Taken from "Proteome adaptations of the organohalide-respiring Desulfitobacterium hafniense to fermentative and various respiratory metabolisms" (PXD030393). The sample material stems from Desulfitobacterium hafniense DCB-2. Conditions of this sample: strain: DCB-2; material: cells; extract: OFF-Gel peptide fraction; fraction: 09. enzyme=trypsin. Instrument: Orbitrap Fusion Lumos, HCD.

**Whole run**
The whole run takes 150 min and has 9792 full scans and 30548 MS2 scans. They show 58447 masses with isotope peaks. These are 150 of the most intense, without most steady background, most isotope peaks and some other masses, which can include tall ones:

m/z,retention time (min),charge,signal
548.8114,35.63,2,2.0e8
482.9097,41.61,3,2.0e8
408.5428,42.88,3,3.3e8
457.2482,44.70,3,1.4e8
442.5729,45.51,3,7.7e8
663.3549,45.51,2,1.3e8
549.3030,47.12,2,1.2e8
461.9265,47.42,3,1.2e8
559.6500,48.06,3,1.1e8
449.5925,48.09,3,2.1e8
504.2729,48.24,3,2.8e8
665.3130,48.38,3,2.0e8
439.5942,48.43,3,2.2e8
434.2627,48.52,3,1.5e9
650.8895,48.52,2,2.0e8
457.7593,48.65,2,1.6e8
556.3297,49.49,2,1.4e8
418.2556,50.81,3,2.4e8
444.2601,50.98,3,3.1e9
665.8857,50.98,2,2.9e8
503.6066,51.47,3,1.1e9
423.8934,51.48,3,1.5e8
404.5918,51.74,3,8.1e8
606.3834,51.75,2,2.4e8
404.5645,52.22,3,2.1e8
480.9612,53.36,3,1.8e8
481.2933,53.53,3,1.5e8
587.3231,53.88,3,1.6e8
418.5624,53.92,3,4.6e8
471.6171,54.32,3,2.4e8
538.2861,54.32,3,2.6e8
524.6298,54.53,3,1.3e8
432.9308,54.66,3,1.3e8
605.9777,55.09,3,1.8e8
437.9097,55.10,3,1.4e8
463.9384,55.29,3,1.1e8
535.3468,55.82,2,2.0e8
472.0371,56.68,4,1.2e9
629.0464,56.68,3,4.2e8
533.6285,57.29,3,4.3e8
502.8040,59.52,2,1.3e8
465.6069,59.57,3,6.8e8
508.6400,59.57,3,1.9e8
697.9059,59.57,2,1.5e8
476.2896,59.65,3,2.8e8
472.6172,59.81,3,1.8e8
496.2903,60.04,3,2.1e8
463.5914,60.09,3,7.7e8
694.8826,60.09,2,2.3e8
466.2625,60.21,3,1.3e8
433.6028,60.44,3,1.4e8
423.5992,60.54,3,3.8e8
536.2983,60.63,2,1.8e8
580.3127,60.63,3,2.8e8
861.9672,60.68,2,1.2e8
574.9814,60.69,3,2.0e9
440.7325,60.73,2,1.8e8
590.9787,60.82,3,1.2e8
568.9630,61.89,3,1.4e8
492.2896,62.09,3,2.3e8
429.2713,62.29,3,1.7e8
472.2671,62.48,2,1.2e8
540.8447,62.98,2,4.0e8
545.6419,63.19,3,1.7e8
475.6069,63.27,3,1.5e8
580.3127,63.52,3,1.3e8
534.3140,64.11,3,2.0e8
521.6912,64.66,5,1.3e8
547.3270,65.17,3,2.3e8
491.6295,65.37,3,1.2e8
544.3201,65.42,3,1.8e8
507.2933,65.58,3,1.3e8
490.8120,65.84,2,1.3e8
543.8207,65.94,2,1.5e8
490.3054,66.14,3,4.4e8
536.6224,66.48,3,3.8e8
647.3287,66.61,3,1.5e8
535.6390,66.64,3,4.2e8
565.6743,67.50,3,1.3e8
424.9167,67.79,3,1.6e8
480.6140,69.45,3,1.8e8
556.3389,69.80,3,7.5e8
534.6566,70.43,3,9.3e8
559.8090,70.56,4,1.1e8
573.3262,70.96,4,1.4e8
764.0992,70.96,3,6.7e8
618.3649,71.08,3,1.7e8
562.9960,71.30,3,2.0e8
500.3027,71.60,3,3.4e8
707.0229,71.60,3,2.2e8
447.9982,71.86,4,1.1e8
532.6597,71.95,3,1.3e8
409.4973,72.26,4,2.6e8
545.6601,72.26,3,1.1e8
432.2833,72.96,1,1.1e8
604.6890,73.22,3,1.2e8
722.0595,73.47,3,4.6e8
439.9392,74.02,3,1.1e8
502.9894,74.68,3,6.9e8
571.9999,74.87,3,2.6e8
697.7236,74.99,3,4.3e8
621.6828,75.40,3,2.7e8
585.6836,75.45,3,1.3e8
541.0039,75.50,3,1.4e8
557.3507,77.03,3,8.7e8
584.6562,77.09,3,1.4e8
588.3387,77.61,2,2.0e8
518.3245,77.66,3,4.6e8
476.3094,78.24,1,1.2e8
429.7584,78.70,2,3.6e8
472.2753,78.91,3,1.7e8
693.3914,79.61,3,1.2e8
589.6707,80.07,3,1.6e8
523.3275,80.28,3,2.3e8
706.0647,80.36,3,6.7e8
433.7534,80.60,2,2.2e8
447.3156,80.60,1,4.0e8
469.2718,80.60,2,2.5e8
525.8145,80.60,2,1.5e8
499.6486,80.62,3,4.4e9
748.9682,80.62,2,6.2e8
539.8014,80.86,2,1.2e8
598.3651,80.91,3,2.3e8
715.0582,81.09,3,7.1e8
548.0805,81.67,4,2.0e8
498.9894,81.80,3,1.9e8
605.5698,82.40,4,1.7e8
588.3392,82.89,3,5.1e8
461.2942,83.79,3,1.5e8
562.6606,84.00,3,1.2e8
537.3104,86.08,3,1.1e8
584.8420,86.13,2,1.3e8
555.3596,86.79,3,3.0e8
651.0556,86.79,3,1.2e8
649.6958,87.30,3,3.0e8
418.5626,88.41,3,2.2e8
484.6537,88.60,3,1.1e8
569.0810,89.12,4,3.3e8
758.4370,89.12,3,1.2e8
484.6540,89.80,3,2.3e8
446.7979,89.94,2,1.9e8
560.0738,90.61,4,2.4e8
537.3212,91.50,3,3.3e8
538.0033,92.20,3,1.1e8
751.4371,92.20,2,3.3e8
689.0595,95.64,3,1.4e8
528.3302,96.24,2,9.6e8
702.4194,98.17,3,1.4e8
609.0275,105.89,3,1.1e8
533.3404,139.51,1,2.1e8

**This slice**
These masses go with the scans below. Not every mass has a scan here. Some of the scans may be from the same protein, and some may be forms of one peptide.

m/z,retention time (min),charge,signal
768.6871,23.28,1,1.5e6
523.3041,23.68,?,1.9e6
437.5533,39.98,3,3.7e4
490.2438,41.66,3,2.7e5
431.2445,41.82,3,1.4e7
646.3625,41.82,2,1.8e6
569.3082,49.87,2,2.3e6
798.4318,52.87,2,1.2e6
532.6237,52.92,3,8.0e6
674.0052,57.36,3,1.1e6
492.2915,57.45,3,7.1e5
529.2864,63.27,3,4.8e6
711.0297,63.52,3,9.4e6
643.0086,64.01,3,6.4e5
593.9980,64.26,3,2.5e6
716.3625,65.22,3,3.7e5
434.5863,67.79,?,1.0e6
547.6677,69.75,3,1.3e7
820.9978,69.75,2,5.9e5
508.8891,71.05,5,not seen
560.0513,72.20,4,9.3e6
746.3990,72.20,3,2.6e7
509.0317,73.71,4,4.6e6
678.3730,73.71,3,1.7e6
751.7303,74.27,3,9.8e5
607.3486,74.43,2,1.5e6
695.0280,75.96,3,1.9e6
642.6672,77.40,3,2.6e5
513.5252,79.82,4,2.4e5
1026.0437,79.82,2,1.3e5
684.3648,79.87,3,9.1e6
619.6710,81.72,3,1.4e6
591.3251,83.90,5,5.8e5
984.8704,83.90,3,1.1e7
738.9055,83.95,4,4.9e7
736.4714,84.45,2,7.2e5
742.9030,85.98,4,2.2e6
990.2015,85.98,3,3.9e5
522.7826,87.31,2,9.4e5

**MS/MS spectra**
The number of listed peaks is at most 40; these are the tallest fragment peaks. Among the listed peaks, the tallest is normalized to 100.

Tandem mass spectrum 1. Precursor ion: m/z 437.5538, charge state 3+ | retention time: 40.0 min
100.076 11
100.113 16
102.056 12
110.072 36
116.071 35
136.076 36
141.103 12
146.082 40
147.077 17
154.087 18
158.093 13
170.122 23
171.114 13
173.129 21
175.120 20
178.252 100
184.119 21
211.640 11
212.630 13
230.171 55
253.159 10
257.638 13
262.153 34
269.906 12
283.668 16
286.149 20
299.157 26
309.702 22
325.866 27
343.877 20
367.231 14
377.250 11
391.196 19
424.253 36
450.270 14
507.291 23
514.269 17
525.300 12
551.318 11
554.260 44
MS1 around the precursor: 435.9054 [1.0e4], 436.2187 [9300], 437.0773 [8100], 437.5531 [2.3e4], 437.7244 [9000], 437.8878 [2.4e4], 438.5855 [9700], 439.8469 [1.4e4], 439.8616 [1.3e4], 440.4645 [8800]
Sequence: (tmt)-HGM(ox)SVYESR - near certain
From: Electron-transferring-flavoprotein dehydrogenase (Dhaf_2774, B8FX79)
Fragment matches: y1 175.12; y2 262.15; y3 391.20; y4 554.26; b1 367.23; b1++ 184.12; b2 424.25; b2++ 212.63; b3++ 286.15; y1-NH3 158.09; b3-CH4SO 507.29; E immonium 102.06; H immonium 110.07; Y immonium 136.08; cleaved tag 230.17

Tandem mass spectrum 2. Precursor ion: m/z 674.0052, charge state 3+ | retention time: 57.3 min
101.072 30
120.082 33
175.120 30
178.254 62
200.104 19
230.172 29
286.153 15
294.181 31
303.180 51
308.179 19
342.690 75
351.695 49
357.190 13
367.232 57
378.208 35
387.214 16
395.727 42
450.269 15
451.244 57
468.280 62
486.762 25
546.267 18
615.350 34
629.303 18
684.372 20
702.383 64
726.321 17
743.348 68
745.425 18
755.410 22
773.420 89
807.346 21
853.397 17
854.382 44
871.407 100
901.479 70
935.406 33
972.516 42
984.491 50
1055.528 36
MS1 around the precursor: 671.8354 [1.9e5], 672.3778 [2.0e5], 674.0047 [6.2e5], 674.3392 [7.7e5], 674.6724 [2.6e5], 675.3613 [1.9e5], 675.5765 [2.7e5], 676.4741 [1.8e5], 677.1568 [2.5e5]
Sequence: (tmt)-HTFSAQAIQNM(ox)NEQR - near certain
From: Cobalamin (Vitamin B12) biosynthesis CbiG protein (Dhaf_1299, B8G237)
Fragment matches: y1 175.12; y2 303.18; y4 546.27; y6 807.35; y7 935.41; b1 367.23; b2 468.28; b3 615.35; b3++ 308.18; b4 702.38; b4++ 351.70; b5 773.42; b5++ 387.21; b6 901.48; b6++ 451.24; b7 972.52; b7++ 486.76; y2-NH3 286.15; y5-CH4SO 629.30; y6-CH4SO 743.35; y7-CH4SO 871.41; y8-CH4SO 984.49; y9-CH4SO 1055.53; b2-H2O 450.27; b4-H2O 684.37; b4-H2O++ 342.69; b5-H2O 755.41; b5-H2O++ 378.21; a5 745.43; int(AQ) 200.10; Q immonium 101.07; F immonium 120.08; cleaved tag 230.17

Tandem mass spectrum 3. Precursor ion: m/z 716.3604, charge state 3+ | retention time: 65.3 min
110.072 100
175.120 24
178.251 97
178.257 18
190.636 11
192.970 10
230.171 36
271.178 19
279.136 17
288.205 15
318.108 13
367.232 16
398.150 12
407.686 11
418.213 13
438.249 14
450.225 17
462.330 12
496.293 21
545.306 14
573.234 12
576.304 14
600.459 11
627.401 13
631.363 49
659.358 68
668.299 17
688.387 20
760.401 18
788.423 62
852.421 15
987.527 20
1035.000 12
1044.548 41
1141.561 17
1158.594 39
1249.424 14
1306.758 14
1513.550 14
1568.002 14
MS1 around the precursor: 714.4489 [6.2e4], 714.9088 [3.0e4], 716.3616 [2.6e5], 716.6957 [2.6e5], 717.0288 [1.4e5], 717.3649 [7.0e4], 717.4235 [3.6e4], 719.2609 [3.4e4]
Sequence: (tmt)-GM(diox)M(ox)ALAHNGNLTNAGELR - very likely
From: Amidophosphoribosyltransferase (purF, B8FP02)
Fragment matches: y1 175.12; y2 288.21; y5 545.31; y6 659.36; y7 760.40; y9 987.53; y10 1044.55; y11 1158.59; b2 450.23; b4 668.30; b6 852.42; y2-NH3 271.18; y11-NH3 1141.56; b6-CH4SO 788.42; H immonium 110.07; cleaved tag 230.17

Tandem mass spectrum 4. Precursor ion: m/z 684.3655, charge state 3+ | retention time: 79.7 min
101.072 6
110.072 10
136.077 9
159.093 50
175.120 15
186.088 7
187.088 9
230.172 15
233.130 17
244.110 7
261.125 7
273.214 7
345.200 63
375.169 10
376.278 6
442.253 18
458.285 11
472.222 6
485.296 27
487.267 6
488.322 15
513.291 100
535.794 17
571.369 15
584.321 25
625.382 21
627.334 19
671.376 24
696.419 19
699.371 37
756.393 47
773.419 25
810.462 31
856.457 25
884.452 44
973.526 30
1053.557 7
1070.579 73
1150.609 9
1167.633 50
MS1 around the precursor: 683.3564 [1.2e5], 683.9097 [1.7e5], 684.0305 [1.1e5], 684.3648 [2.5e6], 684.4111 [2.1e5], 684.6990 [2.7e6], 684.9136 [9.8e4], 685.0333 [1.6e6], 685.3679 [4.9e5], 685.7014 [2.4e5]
Sequence: (tmt)-DPAWGQPPYNAHTVLR - near certain
From: Electron-transferring-flavoprotein dehydrogenase (Dhaf_2774, B8FX79)
Fragment matches: y1 175.12; y4 488.32; y5 625.38; y6 696.42; y7 810.46; y8 973.53; y8++ 487.27; y9 1070.58; y9++ 535.79; y10 1167.63; y10++ 584.32; b1 345.20; b2 442.25; b3 513.29; b4 699.37; b5 756.39; b6 884.45; y9-NH3 1053.56; y10-NH3 1150.61; a3 485.30; a4 671.38; a6 856.46; int(GQ) 186.09; int(PY-CO) 233.13; int(WG) 244.11; int(PY) 261.13; int(PYN) 375.17; int(PPYN) 472.22; Q immonium 101.07; H immonium 110.07; Y immonium 136.08; W immonium 159.09; cleaved tag 230.17

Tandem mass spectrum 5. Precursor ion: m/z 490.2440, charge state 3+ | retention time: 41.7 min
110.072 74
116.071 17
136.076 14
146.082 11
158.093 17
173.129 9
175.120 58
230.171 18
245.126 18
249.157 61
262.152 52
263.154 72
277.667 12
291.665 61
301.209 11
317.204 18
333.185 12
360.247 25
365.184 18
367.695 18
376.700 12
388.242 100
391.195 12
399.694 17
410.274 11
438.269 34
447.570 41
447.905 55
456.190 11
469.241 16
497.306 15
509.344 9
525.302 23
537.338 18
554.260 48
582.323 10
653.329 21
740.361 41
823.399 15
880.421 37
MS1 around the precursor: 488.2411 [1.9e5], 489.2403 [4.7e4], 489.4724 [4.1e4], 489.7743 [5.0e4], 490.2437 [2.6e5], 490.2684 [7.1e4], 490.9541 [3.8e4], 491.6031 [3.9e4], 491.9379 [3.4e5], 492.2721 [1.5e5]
Relative to scan 1, this peptide measures about 158.07 Da heavier. Recurring here: that scan's y1, y2, y3 and y4. Moved by the same mass, divided by the ion's charge: scan 1's b1 to 525.30 (b3 here), b1++ to 263.15 (b3++ here), b2 to 582.32 (b4 here), b2++ to 291.67 (b4++ here), b3++ to 365.18 (b5++ here).
Sequence: (tmt)-SAHGM(ox)SVYESR - near certain
From: Electron-transferring-flavoprotein dehydrogenase (Dhaf_2774, B8FX79)
Fragment matches: y1 175.12; y2 262.15; y3 391.20; y4 554.26; y5 653.33; y6 740.36; b1 317.20; b2 388.24; b3 525.30; b3++ 263.15; b4 582.32; b4++ 291.67; b5++ 365.18; y1-NH3 158.09; y2-NH3 245.13; y7-CH4SO 823.40; y8-CH4SO 880.42; b6-H2O++ 399.69; a2 360.25; a3 497.31; H immonium 110.07; Y immonium 136.08; cleaved tag 230.17

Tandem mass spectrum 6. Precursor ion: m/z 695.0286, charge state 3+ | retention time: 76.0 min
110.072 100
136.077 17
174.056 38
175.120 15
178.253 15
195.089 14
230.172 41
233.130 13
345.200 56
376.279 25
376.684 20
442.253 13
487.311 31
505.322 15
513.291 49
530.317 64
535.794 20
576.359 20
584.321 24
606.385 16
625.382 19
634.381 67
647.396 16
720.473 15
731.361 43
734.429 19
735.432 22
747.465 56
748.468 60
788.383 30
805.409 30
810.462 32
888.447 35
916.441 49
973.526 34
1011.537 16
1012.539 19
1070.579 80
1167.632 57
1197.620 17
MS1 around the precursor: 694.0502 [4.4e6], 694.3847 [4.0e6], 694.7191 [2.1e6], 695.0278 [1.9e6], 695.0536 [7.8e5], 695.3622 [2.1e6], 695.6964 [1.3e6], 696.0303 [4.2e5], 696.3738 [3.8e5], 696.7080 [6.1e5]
Against scan 4, this peptide measures about 31.99 Da heavier. Shared peaks include scan 4's y1, y5, y7, y8, y9, y9++, y10 and y10++. Moved by the same mass: scan 4's b4 to 731.36, b5 to 788.38, b6 to 916.44.
Sequence: (tmt)-DPAW(diox)GQPPYNAHTVLR - very likely
From: Electron-transferring-flavoprotein dehydrogenase (Dhaf_2774, B8FX79)
Fragment matches: y1 175.12; y5 625.38; y7 810.46; y8 973.53; y9 1070.58; y9++ 535.79; y10 1167.63; y10++ 584.32; b1 345.20; b2 442.25; b3 513.29; b4 731.36; b5 788.38; b6 916.44; a6 888.45; H immonium 110.07; Y immonium 136.08; cleaved tag 230.17

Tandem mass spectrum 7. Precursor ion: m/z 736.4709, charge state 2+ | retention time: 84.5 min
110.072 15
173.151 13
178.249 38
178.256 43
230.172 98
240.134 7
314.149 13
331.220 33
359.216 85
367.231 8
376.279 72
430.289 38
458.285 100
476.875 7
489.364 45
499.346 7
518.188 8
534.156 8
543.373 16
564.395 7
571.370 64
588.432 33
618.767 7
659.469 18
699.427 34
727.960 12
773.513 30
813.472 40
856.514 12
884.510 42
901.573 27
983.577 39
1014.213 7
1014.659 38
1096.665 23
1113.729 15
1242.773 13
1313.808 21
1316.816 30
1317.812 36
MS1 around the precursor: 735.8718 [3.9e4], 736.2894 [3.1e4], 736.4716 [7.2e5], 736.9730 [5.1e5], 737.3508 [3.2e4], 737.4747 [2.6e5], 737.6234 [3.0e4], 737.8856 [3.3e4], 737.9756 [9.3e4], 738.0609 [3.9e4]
Sequence: (tmt)-EVIQNAVLK(tmt) - near certain
From: Putative septation protein SpoVG (spoVG, B8FY54)
Fragment matches: y1 376.28; y2 489.36; y3 588.43; y4 659.47; y5 773.51; y6 901.57; y7 1014.66; y8 1113.73; b1 359.22; b2 458.29; b3 571.37; b4 699.43; b5 813.47; b6 884.51; b7 983.58; b8 1096.67; a1 331.22; a2 430.29; a3 543.37; a6 856.51; prec-NH3++ 727.96; int(QNA) 314.15; cleaved tag 230.17

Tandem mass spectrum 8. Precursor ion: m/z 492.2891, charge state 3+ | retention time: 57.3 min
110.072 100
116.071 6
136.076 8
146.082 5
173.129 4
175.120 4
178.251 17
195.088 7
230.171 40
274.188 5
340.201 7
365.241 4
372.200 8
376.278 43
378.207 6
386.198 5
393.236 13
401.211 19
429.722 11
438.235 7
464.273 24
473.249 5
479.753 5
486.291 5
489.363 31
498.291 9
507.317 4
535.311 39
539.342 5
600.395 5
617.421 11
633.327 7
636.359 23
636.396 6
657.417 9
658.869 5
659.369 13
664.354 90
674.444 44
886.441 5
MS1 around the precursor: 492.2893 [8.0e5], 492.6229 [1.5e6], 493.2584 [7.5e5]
Sequence: (tmt)-YAAEHGQLK(tmt) - near certain
From: histidine kinase (Dhaf_2302, B8FT99)
Fragment matches: y1 376.28; y2 489.36; y3 617.42; y4 674.44; b1 393.24; b2 464.27; b3 535.31; b4 664.35; b5++ 401.21; b6++ 429.72; y3-NH3 600.40; y4-NH3 657.42; a1 365.24; a3 507.32; a4 636.36; int(HG) 195.09; H immonium 110.07; Y immonium 136.08; cleaved tag 230.17

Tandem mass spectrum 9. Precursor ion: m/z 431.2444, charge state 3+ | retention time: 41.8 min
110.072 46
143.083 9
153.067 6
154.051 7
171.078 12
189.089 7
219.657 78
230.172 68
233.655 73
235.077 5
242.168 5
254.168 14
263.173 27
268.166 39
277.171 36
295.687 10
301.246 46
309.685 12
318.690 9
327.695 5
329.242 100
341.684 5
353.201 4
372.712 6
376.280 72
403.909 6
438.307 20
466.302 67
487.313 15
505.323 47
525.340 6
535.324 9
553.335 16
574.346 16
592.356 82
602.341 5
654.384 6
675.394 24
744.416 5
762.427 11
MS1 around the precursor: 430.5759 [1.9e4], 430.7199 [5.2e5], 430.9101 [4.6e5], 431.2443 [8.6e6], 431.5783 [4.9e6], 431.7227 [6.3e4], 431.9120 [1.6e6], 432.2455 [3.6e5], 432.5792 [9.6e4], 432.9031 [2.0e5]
Sequence: (tmt)-VHSM(ox)SEK(tmt) - near certain
From: Electron-transferring-flavoprotein dehydrogenase (Dhaf_2774, B8FX79)
Fragment matches: y1 376.28; y2 505.32; y3 592.36; b1 329.24; b2 466.30; b2++ 233.66; b3 553.34; b3++ 277.17; y2-H2O 487.31; y3-H2O 574.35; y4-CH4SO 675.39; y5-CH4SO 762.43; b3-H2O 535.32; b3-H2O++ 268.17; b4-H2O++ 341.68; a1 301.25; a2 438.31; a3 525.34; int(SM(ox)) 235.08; H immonium 110.07; cleaved tag 230.17

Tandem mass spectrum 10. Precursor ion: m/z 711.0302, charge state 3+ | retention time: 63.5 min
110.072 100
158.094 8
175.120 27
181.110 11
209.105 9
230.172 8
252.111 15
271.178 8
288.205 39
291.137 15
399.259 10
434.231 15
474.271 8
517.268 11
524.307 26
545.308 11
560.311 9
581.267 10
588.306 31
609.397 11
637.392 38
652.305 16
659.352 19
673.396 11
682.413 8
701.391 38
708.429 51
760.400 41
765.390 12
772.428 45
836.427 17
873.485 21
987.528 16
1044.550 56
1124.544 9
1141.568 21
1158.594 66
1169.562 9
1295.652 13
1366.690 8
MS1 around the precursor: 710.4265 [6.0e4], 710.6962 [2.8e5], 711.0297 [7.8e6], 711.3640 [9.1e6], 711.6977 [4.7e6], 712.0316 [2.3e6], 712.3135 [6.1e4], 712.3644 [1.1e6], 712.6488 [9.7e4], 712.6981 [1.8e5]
Compared with scan 3, this peptide measures about 15.99 Da lighter. Shared peaks include scan 3's y1, y2, y5, y6, y7, y9, y10 and y11. Shifted by that mass: scan 3's b2 to 434.23, b4 to 652.31, b6 to 836.43.
Sequence: (tmt)-GM(ox)M(ox)ALAHNGNLTNAGELR - near certain
From: Amidophosphoribosyltransferase (purF, B8FP02)
Fragment matches: y1 175.12; y2 288.21; y4 474.27; y5 545.31; y6 659.35; y7 760.40; y8 873.49; y9 987.53; y10 1044.55; y11 1158.59; y12 1295.65; y13 1366.69; b2 434.23; b3 581.27; b4 652.31; b5 765.39; b6 836.43; y1-NH3 158.09; y2-NH3 271.18; y11-NH3 1141.57; b3-CH4SO 517.27; b4-CH4SO 588.31; b5-CH4SO 701.39; b6-CH4SO 772.43; int(AH-CO) 181.11; int(AH) 209.11; int(HN) 252.11; H immonium 110.07; cleaved tag 230.17

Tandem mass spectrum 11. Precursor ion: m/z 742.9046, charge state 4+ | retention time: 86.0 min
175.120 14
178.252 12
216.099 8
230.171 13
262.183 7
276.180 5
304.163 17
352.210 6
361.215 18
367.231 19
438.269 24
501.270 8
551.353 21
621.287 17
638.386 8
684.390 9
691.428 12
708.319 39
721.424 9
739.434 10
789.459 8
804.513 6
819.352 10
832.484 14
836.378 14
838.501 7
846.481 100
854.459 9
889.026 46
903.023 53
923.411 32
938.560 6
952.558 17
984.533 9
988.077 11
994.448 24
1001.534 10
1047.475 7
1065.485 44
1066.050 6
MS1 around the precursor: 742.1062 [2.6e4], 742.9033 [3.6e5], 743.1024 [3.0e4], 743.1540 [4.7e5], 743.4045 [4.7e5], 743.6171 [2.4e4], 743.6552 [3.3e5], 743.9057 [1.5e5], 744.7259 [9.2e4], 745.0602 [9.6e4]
Sequence: (tmt)-HAISTVM(diox)PLRPINLVAASQSSTEER - very likely
From: RNA-binding protein Hfq (hfq, B8FWE3)
Fragment matches: y1 175.12; y2 304.16; y5 621.29; y6 708.32; y7 836.38; y8 923.41; y9 994.45; y10 1065.49; y18++ 984.53; y19++ 1066.05; b1 367.23; b2 438.27; b3 551.35; b3++ 276.18; b4 638.39; b5 739.43; b6 838.50; b7 1001.53; b7++ 501.27; b10++ 684.39; b12++ 789.46; b13++ 846.48; b14++ 903.02; b15++ 952.56; b16++ 988.08; y7-NH3 819.35; y10-H2O 1047.48; b5-H2O 721.42; b5-H2O++ 361.22; int(SQ) 216.10; int(PLRPIN) 691.43; cleaved tag 230.17

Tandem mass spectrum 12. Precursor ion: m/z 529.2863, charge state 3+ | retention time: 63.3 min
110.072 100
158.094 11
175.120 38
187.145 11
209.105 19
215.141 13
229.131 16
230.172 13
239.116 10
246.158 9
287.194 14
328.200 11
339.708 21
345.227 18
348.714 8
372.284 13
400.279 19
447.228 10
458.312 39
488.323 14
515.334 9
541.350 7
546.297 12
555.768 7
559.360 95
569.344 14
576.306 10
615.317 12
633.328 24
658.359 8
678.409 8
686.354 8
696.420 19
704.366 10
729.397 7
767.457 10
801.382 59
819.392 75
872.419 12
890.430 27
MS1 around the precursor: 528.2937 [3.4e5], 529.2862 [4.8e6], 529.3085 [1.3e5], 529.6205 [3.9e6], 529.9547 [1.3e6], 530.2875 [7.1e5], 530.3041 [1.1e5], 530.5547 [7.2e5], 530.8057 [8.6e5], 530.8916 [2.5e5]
Sequence: (tmt)-C(cam)GVQEGTHLLSR - long shot
From: FMN-binding domain protein (Dhaf_0717, B8FVZ5), if the peptide is right
Fragment matches: y1 175.12; y4 488.32; b2 447.23; b3 546.30; y1-NH3 158.09; H immonium 110.07; cleaved tag 230.17

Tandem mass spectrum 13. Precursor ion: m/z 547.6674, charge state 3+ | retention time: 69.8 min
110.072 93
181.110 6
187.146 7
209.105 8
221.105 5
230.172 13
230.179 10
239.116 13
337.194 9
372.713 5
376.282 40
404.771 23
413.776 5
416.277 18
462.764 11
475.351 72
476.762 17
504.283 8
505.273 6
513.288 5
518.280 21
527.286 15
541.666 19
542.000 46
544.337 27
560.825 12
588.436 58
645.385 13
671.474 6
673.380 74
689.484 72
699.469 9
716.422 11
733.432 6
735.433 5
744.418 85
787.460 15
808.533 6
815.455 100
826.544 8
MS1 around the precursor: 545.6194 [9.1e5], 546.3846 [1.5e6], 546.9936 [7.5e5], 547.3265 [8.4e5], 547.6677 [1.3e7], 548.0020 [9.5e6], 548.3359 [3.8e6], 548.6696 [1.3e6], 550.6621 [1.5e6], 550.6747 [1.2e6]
Sequence: (tmt)-SVQEAAHTIVK(tmt) - near certain
From: FMN-binding domain protein (Dhaf_0717, B8FVZ5)
Fragment matches: y1 376.28; y2 475.35; y3 588.44; y4 689.48; y5 826.54; y5++ 413.78; b2 416.28; b3 544.34; b4 673.38; b5 744.42; b6 815.46; b7++ 476.76; b8++ 527.29; y4-H2O 671.47; y5-H2O 808.53; y5-H2O++ 404.77; b8-H2O++ 518.28; a4 645.39; a5 716.42; a6 787.46; prec-H2O+++ 541.67; int(AH-CO) 181.11; int(AH) 209.11; int(HT-H2O) 221.11; int(HT) 239.12; H immonium 110.07; cleaved tag 230.17

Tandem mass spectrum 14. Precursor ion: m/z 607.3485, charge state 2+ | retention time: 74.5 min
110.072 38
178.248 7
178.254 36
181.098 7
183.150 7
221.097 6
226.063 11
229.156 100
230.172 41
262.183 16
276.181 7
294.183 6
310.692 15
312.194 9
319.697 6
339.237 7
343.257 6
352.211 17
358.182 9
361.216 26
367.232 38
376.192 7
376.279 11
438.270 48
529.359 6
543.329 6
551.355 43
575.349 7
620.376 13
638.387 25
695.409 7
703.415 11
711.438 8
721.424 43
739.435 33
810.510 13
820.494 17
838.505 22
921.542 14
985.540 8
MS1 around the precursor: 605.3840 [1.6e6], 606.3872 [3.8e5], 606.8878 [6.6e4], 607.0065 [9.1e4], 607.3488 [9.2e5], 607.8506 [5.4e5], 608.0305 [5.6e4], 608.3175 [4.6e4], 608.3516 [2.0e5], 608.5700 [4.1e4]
Relative to scan 11, the neutral mass is about 1754.91 Da lighter. The peaks in common include that scan's b1, b2, b3, b4, b5 and b6.
Sequence: (tmt)-HAISTVM(ox)PL - near certain
From: RNA-binding protein Hfq (hfq, B8FWE3)
Fragment matches: y2 229.16; y3 376.19; b1 367.23; b2 438.27; b3 551.36; b4 638.39; b4++ 319.70; b5 739.44; b6 838.51; b7 985.54; y3-CH4SO 312.19; y3-H2O 358.18; b4-H2O 620.38; b4-H2O++ 310.69; b5-H2O 721.42; b5-H2O++ 361.22; b6-H2O 820.49; b7-CH4SO 921.54; a1 339.24; a5 711.44; a6 810.51; prec-CH4SO++ 575.35; H immonium 110.07; cleaved tag 230.17

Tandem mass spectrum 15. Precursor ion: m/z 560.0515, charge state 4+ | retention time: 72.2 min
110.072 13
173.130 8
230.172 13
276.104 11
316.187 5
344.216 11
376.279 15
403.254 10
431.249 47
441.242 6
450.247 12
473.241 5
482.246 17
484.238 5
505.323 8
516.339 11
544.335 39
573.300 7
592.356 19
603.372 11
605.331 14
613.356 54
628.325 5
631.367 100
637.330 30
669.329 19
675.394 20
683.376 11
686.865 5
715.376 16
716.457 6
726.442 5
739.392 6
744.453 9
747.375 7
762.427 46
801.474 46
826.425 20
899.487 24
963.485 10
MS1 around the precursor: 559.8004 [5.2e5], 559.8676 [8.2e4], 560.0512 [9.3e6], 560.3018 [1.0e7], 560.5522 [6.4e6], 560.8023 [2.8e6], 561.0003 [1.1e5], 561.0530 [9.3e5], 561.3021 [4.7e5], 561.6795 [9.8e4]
Against scan 9, this peptide measures about 945.47 Da heavier. Shared peaks include scan 9's y1, y2 and y3.
Sequence: (tmt)-NSLSIGVGAM(ox)VHSM(ox)SEK(tmt) - near certain
From: Electron-transferring-flavoprotein dehydrogenase (Dhaf_2774, B8FX79)
Fragment matches: y1 376.28; y2 505.32; y3 592.36; y4 739.39; y5 826.43; y6 963.49; y6++ 482.25; y10++ 669.33; y12++ 747.38; b1 344.22; b2 431.25; b3 544.34; b4 631.37; b5 744.45; b6 801.47; y4-CH4SO 675.39; y5-CH4SO 762.43; y6-CH4SO 899.49; y6-CH4SO++ 450.25; y6-H2O++ 473.24; y10-CH4SO++ 637.33; y12-CH4SO++ 715.38; b4-H2O 613.36; b5-H2O 726.44; a2 403.25; a3 516.34; a4 603.37; a5 716.46; int(GAM(ox)) 276.10; H immonium 110.07; cleaved tag 230.17

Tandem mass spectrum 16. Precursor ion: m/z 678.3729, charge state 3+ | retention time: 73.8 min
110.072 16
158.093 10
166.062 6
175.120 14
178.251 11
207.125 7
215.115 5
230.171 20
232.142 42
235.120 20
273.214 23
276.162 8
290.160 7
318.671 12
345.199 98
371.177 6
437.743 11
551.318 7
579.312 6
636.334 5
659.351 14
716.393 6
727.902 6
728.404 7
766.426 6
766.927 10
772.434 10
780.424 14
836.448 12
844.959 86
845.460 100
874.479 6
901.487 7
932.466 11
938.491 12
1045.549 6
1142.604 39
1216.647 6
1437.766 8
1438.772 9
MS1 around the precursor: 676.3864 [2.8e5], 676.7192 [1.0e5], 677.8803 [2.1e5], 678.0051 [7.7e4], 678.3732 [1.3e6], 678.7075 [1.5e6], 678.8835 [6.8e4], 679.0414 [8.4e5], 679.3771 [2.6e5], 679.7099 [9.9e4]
Sequence: (tmt)-DPHGVRPLC(cam)IGQLEGR - near certain
From: Amidophosphoribosyltransferase (purF, B8FP02)
Fragment matches: y1 175.12; y2 232.14; y6 659.35; y7 772.43; y8 932.47; y9 1045.55; y10 1142.60; y13++ 727.90; y15++ 844.96; b1 345.20; b3 579.31; b3++ 290.16; b4 636.33; b4++ 318.67; b11++ 716.39; b12++ 780.42; b14++ 901.49; y1-NH3 158.09; y2-NH3 215.12; y13-NH3 1437.77; y15-NH3++ 836.45; b6-NH3 874.48; b6-NH3++ 437.74; int(PH-CO) 207.13; int(PH) 235.12; int(PLC(cam)) 371.18; H immonium 110.07; cleaved tag 230.17; y13++ 13C 728.40; y15++ 13C 845.46; y13-NH3 13C 1438.77

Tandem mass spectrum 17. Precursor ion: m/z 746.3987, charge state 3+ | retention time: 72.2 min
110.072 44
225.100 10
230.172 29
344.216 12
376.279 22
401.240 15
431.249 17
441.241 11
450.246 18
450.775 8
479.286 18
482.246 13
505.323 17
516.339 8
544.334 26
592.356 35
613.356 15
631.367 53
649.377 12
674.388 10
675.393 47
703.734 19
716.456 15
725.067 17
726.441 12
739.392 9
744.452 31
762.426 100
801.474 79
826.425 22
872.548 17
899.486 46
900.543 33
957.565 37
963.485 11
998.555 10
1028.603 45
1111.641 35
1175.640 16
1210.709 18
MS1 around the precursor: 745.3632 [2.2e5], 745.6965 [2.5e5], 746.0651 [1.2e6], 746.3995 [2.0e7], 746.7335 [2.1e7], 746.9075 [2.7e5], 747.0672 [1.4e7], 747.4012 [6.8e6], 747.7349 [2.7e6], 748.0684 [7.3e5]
Same neutral mass as scan 15, in a different charge state and at about the same time. Shared peaks include that scan's b6, y1, y2, y3, y4, y5, y6 and y6++.
Sequence: (tmt)-NSLSIGVGAM(ox)VHSM(ox)SEK(tmt) - near certain
From: Electron-transferring-flavoprotein dehydrogenase (Dhaf_2774, B8FX79)
Fragment matches: y1 376.28; y2 505.32; y3 592.36; y4 739.39; y5 826.43; y6 963.49; y6++ 482.25; b1 344.22; b2 431.25; b3 544.33; b4 631.37; b5 744.45; b6 801.47; b7 900.54; b8 957.57; b9 1028.60; b10 1175.64; y4-CH4SO 675.39; y5-CH4SO 762.43; y6-CH4SO 899.49; y6-CH4SO++ 450.25; y7-CH4SO 998.56; b4-H2O 613.36; b5-H2O 726.44; b10-CH4SO 1111.64; b11-CH4SO 1210.71; a3 516.34; a5 716.46; a7 872.55; prec-CH4SO+++ 725.07; int(HS) 225.10; int(SLSI) 401.24; H immonium 110.07; cleaved tag 230.17

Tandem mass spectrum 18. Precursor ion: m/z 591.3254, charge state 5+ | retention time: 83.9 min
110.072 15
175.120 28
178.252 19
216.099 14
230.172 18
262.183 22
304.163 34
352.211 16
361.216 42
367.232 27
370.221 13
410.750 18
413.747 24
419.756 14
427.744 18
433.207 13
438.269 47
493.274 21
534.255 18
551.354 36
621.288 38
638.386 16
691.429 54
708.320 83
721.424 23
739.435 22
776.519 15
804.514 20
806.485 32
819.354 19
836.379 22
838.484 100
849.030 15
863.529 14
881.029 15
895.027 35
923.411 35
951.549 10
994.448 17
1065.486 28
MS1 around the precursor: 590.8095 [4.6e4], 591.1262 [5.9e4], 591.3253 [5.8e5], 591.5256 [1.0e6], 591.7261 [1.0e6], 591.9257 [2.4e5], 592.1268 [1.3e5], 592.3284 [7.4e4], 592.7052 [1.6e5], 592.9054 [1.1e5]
Relative to scan 14, this peptide measures about 1738.91 Da heavier. The peaks in common include that scan's b1, b2, b3, b4 and b5.
Sequence: (tmt)-HAISTVM(ox)PLRPINLVAASQSSTEER - near certain
From: RNA-binding protein Hfq (hfq, B8FWE3)
Fragment matches: y1 175.12; y2 304.16; y3 433.21; y4 534.26; y5 621.29; y6 708.32; y7 836.38; y8 923.41; y9 994.45; y10 1065.49; b1 367.23; b2 438.27; b3 551.35; b4 638.39; b5 739.44; b5++ 370.22; b6++ 419.76; b7++ 493.27; b13++ 838.48; b14++ 895.03; y7-NH3 819.35; b5-H2O 721.42; b5-H2O++ 361.22; b6-H2O++ 410.75; int(SQ) 216.10; int(PLRPIN) 691.43; H immonium 110.07; cleaved tag 230.17

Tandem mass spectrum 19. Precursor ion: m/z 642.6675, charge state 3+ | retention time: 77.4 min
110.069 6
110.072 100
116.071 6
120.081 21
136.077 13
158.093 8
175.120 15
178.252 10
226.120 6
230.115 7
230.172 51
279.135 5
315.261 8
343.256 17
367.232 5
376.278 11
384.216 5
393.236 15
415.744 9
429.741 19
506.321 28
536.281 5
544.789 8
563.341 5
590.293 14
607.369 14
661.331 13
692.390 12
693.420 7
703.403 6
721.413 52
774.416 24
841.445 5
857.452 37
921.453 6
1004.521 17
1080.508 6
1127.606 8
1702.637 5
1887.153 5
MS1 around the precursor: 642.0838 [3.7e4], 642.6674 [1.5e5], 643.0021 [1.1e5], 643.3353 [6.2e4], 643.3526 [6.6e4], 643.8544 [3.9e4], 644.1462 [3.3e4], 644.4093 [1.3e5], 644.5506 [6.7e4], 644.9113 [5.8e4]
Sequence: (tmt)-LYTNHFM(ox)LAGTQER - near certain
From: Transcriptional regulator, XRE family (Dhaf_1621, B8FPE3)
Fragment matches: y1 175.12; y5 590.29; y6 661.33; y7 774.42; y8 921.45; b1 343.26; b2 506.32; b3 607.37; b4 721.41; b5++ 429.74; y1-NH3 158.09; y8-CH4SO 857.45; y9-CH4SO 1004.52; b4-H2O 703.40; b5-NH3 841.45; a1 315.26; a4 693.42; int(TQ) 230.12; H immonium 110.07; F immonium 120.08; Y immonium 136.08; cleaved tag 230.17

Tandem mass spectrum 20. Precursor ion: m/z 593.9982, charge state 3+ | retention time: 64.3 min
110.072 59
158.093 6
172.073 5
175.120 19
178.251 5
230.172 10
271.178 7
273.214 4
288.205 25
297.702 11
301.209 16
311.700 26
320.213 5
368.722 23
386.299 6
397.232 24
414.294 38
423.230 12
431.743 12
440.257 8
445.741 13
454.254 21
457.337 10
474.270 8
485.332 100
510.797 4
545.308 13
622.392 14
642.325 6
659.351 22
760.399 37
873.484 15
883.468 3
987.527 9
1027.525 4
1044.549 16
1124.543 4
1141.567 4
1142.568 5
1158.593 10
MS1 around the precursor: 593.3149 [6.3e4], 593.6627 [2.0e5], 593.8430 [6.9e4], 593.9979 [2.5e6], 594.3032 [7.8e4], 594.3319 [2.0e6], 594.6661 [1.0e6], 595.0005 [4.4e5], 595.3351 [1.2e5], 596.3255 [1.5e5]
Against scan 10, the neutral mass is about 351.10 Da lighter. Recurring here: that scan's y4, y5, y6, y7, y8, y9, y10 and y11. Shifted by that mass: that scan's b4 to 301.21 (b1 here), b5 to 414.29 (b2 here), b6 to 485.33 (b3 here).
Sequence: (tmt)-ALAHNGNLTNAGELR - near certain
From: Amidophosphoribosyltransferase (purF, B8FP02)
Fragment matches: y1 175.12; y2 288.21; y4 474.27; y5 545.31; y6 659.35; y7 760.40; y8 873.48; y9 987.53; y10 1044.55; y11 1158.59; b1 301.21; b2 414.29; b3 485.33; b4 622.39; b4++ 311.70; b5++ 368.72; b6++ 397.23; b7++ 454.25; b8++ 510.80; y1-NH3 158.09; y2-NH3 271.18; y6-NH3 642.33; y10-NH3 1027.53; y11-NH3 1141.57; b7-NH3++ 445.74; a1 273.21; a2 386.30; a3 457.34; int(NG) 172.07; H immonium 110.07; cleaved tag 230.17; y11-NH3 13C 1142.57

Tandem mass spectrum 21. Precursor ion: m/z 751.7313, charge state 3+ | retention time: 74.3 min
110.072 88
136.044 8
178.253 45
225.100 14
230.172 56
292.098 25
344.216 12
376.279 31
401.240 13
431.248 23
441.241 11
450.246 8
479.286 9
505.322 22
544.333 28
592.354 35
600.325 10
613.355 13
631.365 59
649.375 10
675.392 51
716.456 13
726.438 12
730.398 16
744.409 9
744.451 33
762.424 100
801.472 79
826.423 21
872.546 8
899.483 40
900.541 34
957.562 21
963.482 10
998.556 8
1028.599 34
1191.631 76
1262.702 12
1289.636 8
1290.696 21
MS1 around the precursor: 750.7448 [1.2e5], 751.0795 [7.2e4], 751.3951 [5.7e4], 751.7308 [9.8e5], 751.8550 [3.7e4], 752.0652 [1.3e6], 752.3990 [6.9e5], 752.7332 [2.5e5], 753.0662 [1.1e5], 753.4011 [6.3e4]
Against scan 15, this peptide measures about 16.00 Da heavier. Shared peaks include that scan's b4, b5, b6, y1, y2, y3, y5 and y6.
Sequence: (tmt)-NSLSIGVGAM(diox)VHSM(ox)SEK(tmt) - very likely
From: Electron-transferring-flavoprotein dehydrogenase (Dhaf_2774, B8FX79)
Fragment matches: y1 376.28; y2 505.32; y3 592.35; y5 826.42; y6 963.48; b1 344.22; b2 431.25; b3 544.33; b4 631.37; b5 744.45; b6 801.47; b7 900.54; b8 957.56; b9 1028.60; b10 1191.63; b11 1290.70; y4-CH4SO 675.39; y5-CH4SO 762.42; y6-CH4SO 899.48; y7-CH4SO 998.56; y10-CH4SO 1289.64; b4-H2O 613.36; b5-H2O 726.44; a5 716.46; a7 872.55; a11 1262.70; prec-CH4SO+++ 730.40; int(HS) 225.10; int(GAM(diox)) 292.10; int(SLSI) 401.24; H immonium 110.07; cleaved tag 230.17

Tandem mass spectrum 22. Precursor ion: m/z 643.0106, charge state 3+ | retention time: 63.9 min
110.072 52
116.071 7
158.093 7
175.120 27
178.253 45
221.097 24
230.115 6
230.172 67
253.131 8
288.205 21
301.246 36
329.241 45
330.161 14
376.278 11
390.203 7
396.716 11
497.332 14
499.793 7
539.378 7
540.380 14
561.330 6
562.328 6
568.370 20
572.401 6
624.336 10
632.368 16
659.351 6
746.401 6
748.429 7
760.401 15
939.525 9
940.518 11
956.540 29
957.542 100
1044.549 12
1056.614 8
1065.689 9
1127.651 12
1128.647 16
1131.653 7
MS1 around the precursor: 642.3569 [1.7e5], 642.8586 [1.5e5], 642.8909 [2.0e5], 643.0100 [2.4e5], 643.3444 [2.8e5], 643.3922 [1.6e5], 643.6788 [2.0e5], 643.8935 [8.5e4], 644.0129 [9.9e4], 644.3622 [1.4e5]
Against scan 10, this peptide measures about 204.06 Da lighter. Recurring here: that scan's y1, y2, y6, y7 and y10. Moved by the same mass: that scan's b5 to 561.33 (b3 here), b6 to 632.37 (b4 here).
Sequence: (tmt)-M(ox)ALAHNGNLTNAGELR - very likely
From: Amidophosphoribosyltransferase (purF, B8FP02)
Fragment matches: y1 175.12; y2 288.21; y6 659.35; y7 760.40; y10 1044.55; b3 561.33; b4 632.37; y1-NH3 158.09; b3-CH4SO 497.33; b4-CH4SO 568.37; H immonium 110.07; cleaved tag 230.17

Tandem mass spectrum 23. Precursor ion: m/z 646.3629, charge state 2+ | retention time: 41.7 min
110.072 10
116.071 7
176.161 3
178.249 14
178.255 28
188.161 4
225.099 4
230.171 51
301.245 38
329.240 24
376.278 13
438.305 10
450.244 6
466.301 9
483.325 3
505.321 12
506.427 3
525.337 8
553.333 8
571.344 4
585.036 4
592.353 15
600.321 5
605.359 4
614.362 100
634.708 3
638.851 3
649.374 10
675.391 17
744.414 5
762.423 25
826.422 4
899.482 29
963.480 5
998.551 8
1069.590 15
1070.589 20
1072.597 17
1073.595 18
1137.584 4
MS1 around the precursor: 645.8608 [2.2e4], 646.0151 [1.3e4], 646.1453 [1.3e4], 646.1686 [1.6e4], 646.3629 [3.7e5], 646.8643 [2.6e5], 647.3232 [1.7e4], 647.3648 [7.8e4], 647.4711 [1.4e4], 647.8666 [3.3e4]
Same neutral mass as scan 9, at another charge and at about the same time. Recurring here: scan 9's b1, b2, b3, y1, y2 and y3.
Sequence: (tmt)-VHSM(ox)SEK(tmt) - near certain
From: Electron-transferring-flavoprotein dehydrogenase (Dhaf_2774, B8FX79)
Fragment matches: y1 376.28; y2 505.32; y3 592.35; y5 826.42; y6 963.48; b1 329.24; b2 466.30; b3 553.33; y4-CH4SO 675.39; y5-CH4SO 762.42; y6-CH4SO 899.48; a1 301.25; a2 438.31; a3 525.34; prec-CH4SO++ 614.36; H immonium 110.07; cleaved tag 230.17

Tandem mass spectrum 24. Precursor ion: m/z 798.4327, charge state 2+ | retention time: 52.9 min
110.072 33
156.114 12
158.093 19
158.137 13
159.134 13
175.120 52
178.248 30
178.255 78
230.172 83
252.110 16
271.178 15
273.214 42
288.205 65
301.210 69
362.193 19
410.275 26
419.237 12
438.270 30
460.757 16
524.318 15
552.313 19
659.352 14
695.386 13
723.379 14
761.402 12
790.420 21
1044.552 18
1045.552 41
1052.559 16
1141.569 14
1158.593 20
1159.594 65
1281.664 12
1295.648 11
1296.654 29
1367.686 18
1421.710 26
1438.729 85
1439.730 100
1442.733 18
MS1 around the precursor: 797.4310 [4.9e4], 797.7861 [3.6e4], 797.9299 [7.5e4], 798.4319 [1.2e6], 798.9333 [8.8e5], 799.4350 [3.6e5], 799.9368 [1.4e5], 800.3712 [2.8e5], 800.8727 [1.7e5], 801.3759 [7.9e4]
Compared with scan 20, the neutral mass is about 184.12 Da lighter. Recurring here: scan 20's b1, y1, y2, y6, y10 and y11. Moved by the same mass: scan 20's b4 to 438.27 (b2 here).
Sequence: (tmt)-AHNGNLTNAGELR - near certain
From: Amidophosphoribosyltransferase (purF, B8FP02)
Fragment matches: y1 175.12; y2 288.21; y6 659.35; y10 1044.55; y11 1158.59; y12 1295.65; b1 301.21; b2 438.27; b3 552.31; b5 723.38; y1-NH3 158.09; y2-NH3 271.18; y11-NH3 1141.57; a1 273.21; a2 410.28; a3 524.32; a5 695.39; int(HN) 252.11; H immonium 110.07; cleaved tag 230.17

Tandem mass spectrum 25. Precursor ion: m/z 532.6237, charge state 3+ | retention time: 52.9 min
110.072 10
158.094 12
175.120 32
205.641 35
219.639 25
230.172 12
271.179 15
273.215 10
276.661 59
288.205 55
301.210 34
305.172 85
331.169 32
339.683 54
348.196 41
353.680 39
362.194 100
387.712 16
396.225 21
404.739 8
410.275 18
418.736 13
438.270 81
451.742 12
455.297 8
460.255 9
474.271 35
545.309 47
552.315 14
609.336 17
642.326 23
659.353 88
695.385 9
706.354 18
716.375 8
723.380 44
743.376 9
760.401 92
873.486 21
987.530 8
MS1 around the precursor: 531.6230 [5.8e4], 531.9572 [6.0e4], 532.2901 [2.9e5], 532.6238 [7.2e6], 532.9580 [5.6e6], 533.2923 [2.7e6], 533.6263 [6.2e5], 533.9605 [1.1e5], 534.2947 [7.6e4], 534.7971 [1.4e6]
Same neutral mass as scan 24, in a different charge state and at about the same time. The peaks in common include scan 24's b1, b2, b3, b5, y1, y2 and y6.
Sequence: (tmt)-AHNGNLTNAGELR - near certain
From: Amidophosphoribosyltransferase (purF, B8FP02)
Fragment matches: y1 175.12; y2 288.21; y4 474.27; y5 545.31; y6 659.35; y7 760.40; y8 873.49; y9 987.53; b1 301.21; b2 438.27; b2++ 219.64; b3 552.32; b3++ 276.66; b4 609.34; b4++ 305.17; b5 723.38; b5++ 362.19; b6++ 418.74; y1-NH3 158.09; y2-NH3 271.18; y6-NH3 642.33; y7-NH3 743.38; b5-NH3 706.35; b5-NH3++ 353.68; b7-H2O++ 460.26; a1 273.22; a2 410.28; a5 695.39; H immonium 110.07; cleaved tag 230.17

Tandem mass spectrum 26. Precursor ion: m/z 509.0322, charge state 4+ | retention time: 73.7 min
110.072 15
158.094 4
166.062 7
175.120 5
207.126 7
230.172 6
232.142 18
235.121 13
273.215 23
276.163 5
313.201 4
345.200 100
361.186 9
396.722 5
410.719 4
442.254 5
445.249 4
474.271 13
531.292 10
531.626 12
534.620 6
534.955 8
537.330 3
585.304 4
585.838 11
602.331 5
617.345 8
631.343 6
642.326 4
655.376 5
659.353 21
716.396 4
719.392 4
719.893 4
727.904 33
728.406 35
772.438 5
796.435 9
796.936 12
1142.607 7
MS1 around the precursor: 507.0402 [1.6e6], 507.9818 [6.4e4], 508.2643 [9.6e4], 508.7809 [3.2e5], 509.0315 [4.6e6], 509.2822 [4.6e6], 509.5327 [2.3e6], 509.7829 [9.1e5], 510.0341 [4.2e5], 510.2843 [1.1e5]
The same neutral mass as scan 16, in a different charge state and at about the same time. Recurring here: scan 16's b1, b11++, y1, y2, y6, y7, y10 and y13++.
Sequence: (tmt)-DPHGVRPLC(cam)IGQLEGR - near certain
From: Amidophosphoribosyltransferase (purF, B8FP02)
Fragment matches: y1 175.12; y2 232.14; y3 361.19; y4 474.27; y5 602.33; y6 659.35; y7 772.44; y10 1142.61; y13++ 727.90; y14++ 796.44; y14+++ 531.29; b1 345.20; b2 442.25; b9++ 631.34; b11++ 716.40; y1-NH3 158.09; y5-NH3 585.30; y6-NH3 642.33; y13-NH3++ 719.39; int(PH-CO) 207.13; int(PH) 235.12; int(GVR) 313.20; H immonium 110.07; cleaved tag 230.17; y14+++ 13C 531.63; y13-NH3++ 13C 719.89; y13++ 13C 728.41; y14++ 13C 796.94

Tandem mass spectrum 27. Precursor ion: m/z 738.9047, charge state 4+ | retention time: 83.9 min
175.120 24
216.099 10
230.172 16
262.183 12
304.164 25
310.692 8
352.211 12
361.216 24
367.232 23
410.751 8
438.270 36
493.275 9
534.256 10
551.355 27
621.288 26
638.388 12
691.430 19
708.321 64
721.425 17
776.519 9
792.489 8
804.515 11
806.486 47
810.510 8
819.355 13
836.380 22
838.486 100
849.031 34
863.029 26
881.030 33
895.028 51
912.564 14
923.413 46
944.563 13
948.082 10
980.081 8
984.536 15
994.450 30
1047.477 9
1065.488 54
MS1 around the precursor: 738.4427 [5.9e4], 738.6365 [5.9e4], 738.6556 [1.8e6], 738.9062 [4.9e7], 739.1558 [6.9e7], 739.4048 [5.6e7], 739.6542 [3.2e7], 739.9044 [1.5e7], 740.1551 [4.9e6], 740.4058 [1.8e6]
The same neutral mass as scan 18, in a different charge state and at about the same time. The peaks in common include that scan's y2, y4, y5, y6, y7, y8, y9 and y10.
Sequence: (tmt)-HAISTVM(ox)PLRPINLVAASQSSTEER - near certain
From: RNA-binding protein Hfq (hfq, B8FWE3)
Fragment matches: y1 175.12; y2 304.16; y4 534.26; y5 621.29; y6 708.32; y7 836.38; y8 923.41; y9 994.45; y10 1065.49; y18++ 984.54; b1 367.23; b2 438.27; b3 551.36; b4 638.39; b7++ 493.28; b13++ 838.49; b14++ 895.03; b15++ 944.56; b16++ 980.08; y7-NH3 819.36; y10-H2O 1047.48; b4-H2O++ 310.69; b5-H2O 721.43; b5-H2O++ 361.22; b6-H2O++ 410.75; int(SQ) 216.10; int(PLRPIN) 691.43; cleaved tag 230.17

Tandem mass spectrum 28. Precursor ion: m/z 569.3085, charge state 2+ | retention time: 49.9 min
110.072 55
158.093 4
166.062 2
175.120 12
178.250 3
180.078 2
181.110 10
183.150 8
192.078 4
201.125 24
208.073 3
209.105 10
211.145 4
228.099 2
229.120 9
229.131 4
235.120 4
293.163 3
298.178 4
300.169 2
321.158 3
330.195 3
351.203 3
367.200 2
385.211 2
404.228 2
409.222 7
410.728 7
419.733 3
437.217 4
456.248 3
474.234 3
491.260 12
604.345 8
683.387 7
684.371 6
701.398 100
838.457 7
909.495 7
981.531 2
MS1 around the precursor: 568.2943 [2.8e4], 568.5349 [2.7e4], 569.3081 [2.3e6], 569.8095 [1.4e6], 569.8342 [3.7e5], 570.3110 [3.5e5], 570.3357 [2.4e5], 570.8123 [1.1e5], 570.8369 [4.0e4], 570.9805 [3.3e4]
Sequence: DIAHPISSAAR - near certain
From: Putative septation protein SpoVG (spoVG, B8FY54)
Fragment matches: y1 175.12; y4 404.23; y5 491.26; y6 604.35; y7 701.40; y7++ 351.20; y8 838.46; y8++ 419.73; y9 909.50; b2 229.12; b4 437.22; y1-NH3 158.09; y2-NH3 229.13; y3-NH3 300.17; y5-NH3 474.23; y7-H2O 683.39; y7-NH3 684.37; y8-H2O++ 410.73; a2 201.13; a4 409.22; int(AH-CO) 181.11; int(PI-CO) 183.15; int(AH) 209.11; int(PI) 211.15; int(HP) 235.12; int(PIS) 298.18; int(PISS) 385.21; int(PISSA) 456.25; H immonium 110.07

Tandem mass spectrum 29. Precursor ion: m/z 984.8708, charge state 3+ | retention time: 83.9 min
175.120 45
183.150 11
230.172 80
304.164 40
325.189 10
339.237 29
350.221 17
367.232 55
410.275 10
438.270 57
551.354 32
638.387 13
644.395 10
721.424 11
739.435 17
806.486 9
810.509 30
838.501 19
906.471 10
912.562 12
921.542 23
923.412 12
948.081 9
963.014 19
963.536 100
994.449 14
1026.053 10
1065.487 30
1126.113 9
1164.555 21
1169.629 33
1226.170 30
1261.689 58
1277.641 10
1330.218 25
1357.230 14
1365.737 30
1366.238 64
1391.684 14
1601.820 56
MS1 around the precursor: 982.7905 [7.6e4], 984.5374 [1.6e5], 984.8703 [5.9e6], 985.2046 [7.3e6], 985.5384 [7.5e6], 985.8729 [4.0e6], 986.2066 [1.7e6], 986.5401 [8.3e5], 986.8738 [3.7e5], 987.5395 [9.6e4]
The same neutral mass as scan 18, in a different charge state and at about the same time. The peaks in common include that scan's b3, b4, b5, y1, y2, y8, y9 and y10.
Sequence: (tmt)-HAISTVM(ox)PLRPINLVAASQSSTEER - near certain
From: RNA-binding protein Hfq (hfq, B8FWE3)
Fragment matches: y1 175.12; y2 304.16; y8 923.41; y9 994.45; y10 1065.49; y11 1164.56; y12 1277.64; y13 1391.68; y15 1601.82; b1 367.23; b2 438.27; b3 551.35; b4 638.39; b5 739.44; b6 838.50; b5-H2O 721.42; b7-CH4SO 921.54; a1 339.24; a2 410.28; a6 810.51; prec-CH4SO+++ 963.54; int(PIN) 325.19; cleaved tag 230.17

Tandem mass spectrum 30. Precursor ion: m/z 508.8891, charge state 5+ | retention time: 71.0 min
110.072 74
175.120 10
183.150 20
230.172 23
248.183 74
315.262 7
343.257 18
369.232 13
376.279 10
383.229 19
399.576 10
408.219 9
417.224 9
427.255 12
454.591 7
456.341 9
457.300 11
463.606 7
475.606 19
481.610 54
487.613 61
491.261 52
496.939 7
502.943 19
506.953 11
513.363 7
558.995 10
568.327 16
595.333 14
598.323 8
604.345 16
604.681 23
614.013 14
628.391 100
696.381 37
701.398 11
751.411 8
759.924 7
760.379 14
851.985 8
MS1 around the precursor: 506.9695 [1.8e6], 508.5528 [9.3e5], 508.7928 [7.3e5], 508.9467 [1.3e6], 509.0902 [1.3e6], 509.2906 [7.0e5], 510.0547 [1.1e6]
Against scan 28, the neutral mass is about 1402.81 Da heavier. Recurring here: that scan's y1, y5, y6 and y7.
Sequence: (tmt)-K(tmt)TPEGEFRDIAHPISSAAR - very likely
From: Putative septation protein SpoVG (spoVG, B8FY54)
Fragment matches: y1 175.12; y5 491.26; y6 604.35; y7 701.40; b9++ 759.92; b9+++ 506.95; b11++ 851.99; b11+++ 568.33; b12+++ 614.01; b9-NH3++ 751.41; H immonium 110.07; cleaved tag 230.17

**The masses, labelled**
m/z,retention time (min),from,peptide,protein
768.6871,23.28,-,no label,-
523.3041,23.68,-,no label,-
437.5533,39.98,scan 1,(tmt)-HGM(ox)SVYESR,Electron-transferring-flavoprotein dehydrogenase (B8FX79)
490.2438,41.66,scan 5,(tmt)-SAHGM(ox)SVYESR,Electron-transferring-flavoprotein dehydrogenase (B8FX79)
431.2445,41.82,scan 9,(tmt)-VHSM(ox)SEK(tmt),Electron-transferring-flavoprotein dehydrogenase (B8FX79)
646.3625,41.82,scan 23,(tmt)-VHSM(ox)SEK(tmt),Electron-transferring-flavoprotein dehydrogenase (B8FX79)
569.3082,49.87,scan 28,DIAHPISSAAR,spoVG
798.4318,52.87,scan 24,(tmt)-AHNGNLTNAGELR,purF
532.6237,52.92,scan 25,(tmt)-AHNGNLTNAGELR,purF
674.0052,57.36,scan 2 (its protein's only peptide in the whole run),(tmt)-HTFSAQAIQNM(ox)NEQR,Cobalamin (Vitamin B12) biosynthesis CbiG protein (B8G237) (rests on one peptide)
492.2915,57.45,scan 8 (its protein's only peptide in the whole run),(tmt)-YAAEHGQLK(tmt),histidine kinase (B8FT99) (rests on one peptide)
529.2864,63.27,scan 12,(tmt)-C(cam)GVQEGTHLLSR (only a guess),"FMN-binding domain protein (B8FVZ5), if the peptide is right"
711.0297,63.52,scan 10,(tmt)-GM(ox)M(ox)ALAHNGNLTNAGELR,purF
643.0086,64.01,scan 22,(tmt)-M(ox)ALAHNGNLTNAGELR,purF
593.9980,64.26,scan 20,(tmt)-ALAHNGNLTNAGELR,purF
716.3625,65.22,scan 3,(tmt)-GM(diox)M(ox)ALAHNGNLTNAGELR,purF
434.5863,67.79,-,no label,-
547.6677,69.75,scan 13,(tmt)-SVQEAAHTIVK(tmt),FMN-binding domain protein (B8FVZ5)
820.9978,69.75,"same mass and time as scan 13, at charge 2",(tmt)-SVQEAAHTIVK(tmt),FMN-binding domain protein (B8FVZ5)
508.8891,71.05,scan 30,(tmt)-K(tmt)TPEGEFRDIAHPISSAAR,spoVG
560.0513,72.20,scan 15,(tmt)-NSLSIGVGAM(ox)VHSM(ox)SEK(tmt),Electron-transferring-flavoprotein dehydrogenase (B8FX79)
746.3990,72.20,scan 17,(tmt)-NSLSIGVGAM(ox)VHSM(ox)SEK(tmt),Electron-transferring-flavoprotein dehydrogenase (B8FX79)
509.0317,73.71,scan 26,(tmt)-DPHGVRPLC(cam)IGQLEGR,purF
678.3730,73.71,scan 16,(tmt)-DPHGVRPLC(cam)IGQLEGR,purF
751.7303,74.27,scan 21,(tmt)-NSLSIGVGAM(diox)VHSM(ox)SEK(tmt),Electron-transferring-flavoprotein dehydrogenase (B8FX79)
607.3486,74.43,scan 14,(tmt)-HAISTVM(ox)PL,hfq
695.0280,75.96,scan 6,(tmt)-DPAW(diox)GQPPYNAHTVLR,Electron-transferring-flavoprotein dehydrogenase (B8FX79)
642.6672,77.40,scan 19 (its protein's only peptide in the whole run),(tmt)-LYTNHFM(ox)LAGTQER,"Transcriptional regulator, XRE family (B8FPE3) (rests on one peptide)"
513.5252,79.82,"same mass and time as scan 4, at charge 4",(tmt)-DPAWGQPPYNAHTVLR,Electron-transferring-flavoprotein dehydrogenase (B8FX79)
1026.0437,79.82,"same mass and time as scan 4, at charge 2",(tmt)-DPAWGQPPYNAHTVLR,Electron-transferring-flavoprotein dehydrogenase (B8FX79)
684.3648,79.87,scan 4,(tmt)-DPAWGQPPYNAHTVLR,Electron-transferring-flavoprotein dehydrogenase (B8FX79)
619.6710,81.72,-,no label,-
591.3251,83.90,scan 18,(tmt)-HAISTVM(ox)PLRPINLVAASQSSTEER,hfq
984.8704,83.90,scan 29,(tmt)-HAISTVM(ox)PLRPINLVAASQSSTEER,hfq
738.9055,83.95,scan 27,(tmt)-HAISTVM(ox)PLRPINLVAASQSSTEER,hfq
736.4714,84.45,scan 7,(tmt)-EVIQNAVLK(tmt),spoVG
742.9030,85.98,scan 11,(tmt)-HAISTVM(diox)PLRPINLVAASQSSTEER,hfq
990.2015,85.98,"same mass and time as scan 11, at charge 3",(tmt)-HAISTVM(diox)PLRPINLVAASQSSTEER,hfq
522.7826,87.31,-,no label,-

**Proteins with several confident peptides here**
- Scans 1, 4, 5, 6, 9, 15, 17, 21 and 23: 5 peptides of Electron-transferring-flavoprotein dehydrogenase (Dhaf_2774, B8FX79). These scans cover residues 90-105, 231-247 and 339-349 of its 430 residues.
- Scans 3, 10, 16, 20, 22, 24, 25 and 26: 5 peptides of Amidophosphoribosyltransferase (purF, B8FP02). These scans cover residues 109-126 and 187-202 of its 472 residues.
- Scans 7, 28 and 30: 3 peptides of Putative septation protein SpoVG (spoVG, B8FY54). These scans cover residues 51-78 of its 84 residues.
- Scans 11, 14, 18, 27 and 29: 2 peptides of RNA-binding protein Hfq (hfq, B8FWE3). These scans cover residues 59-83 of its 83 residues.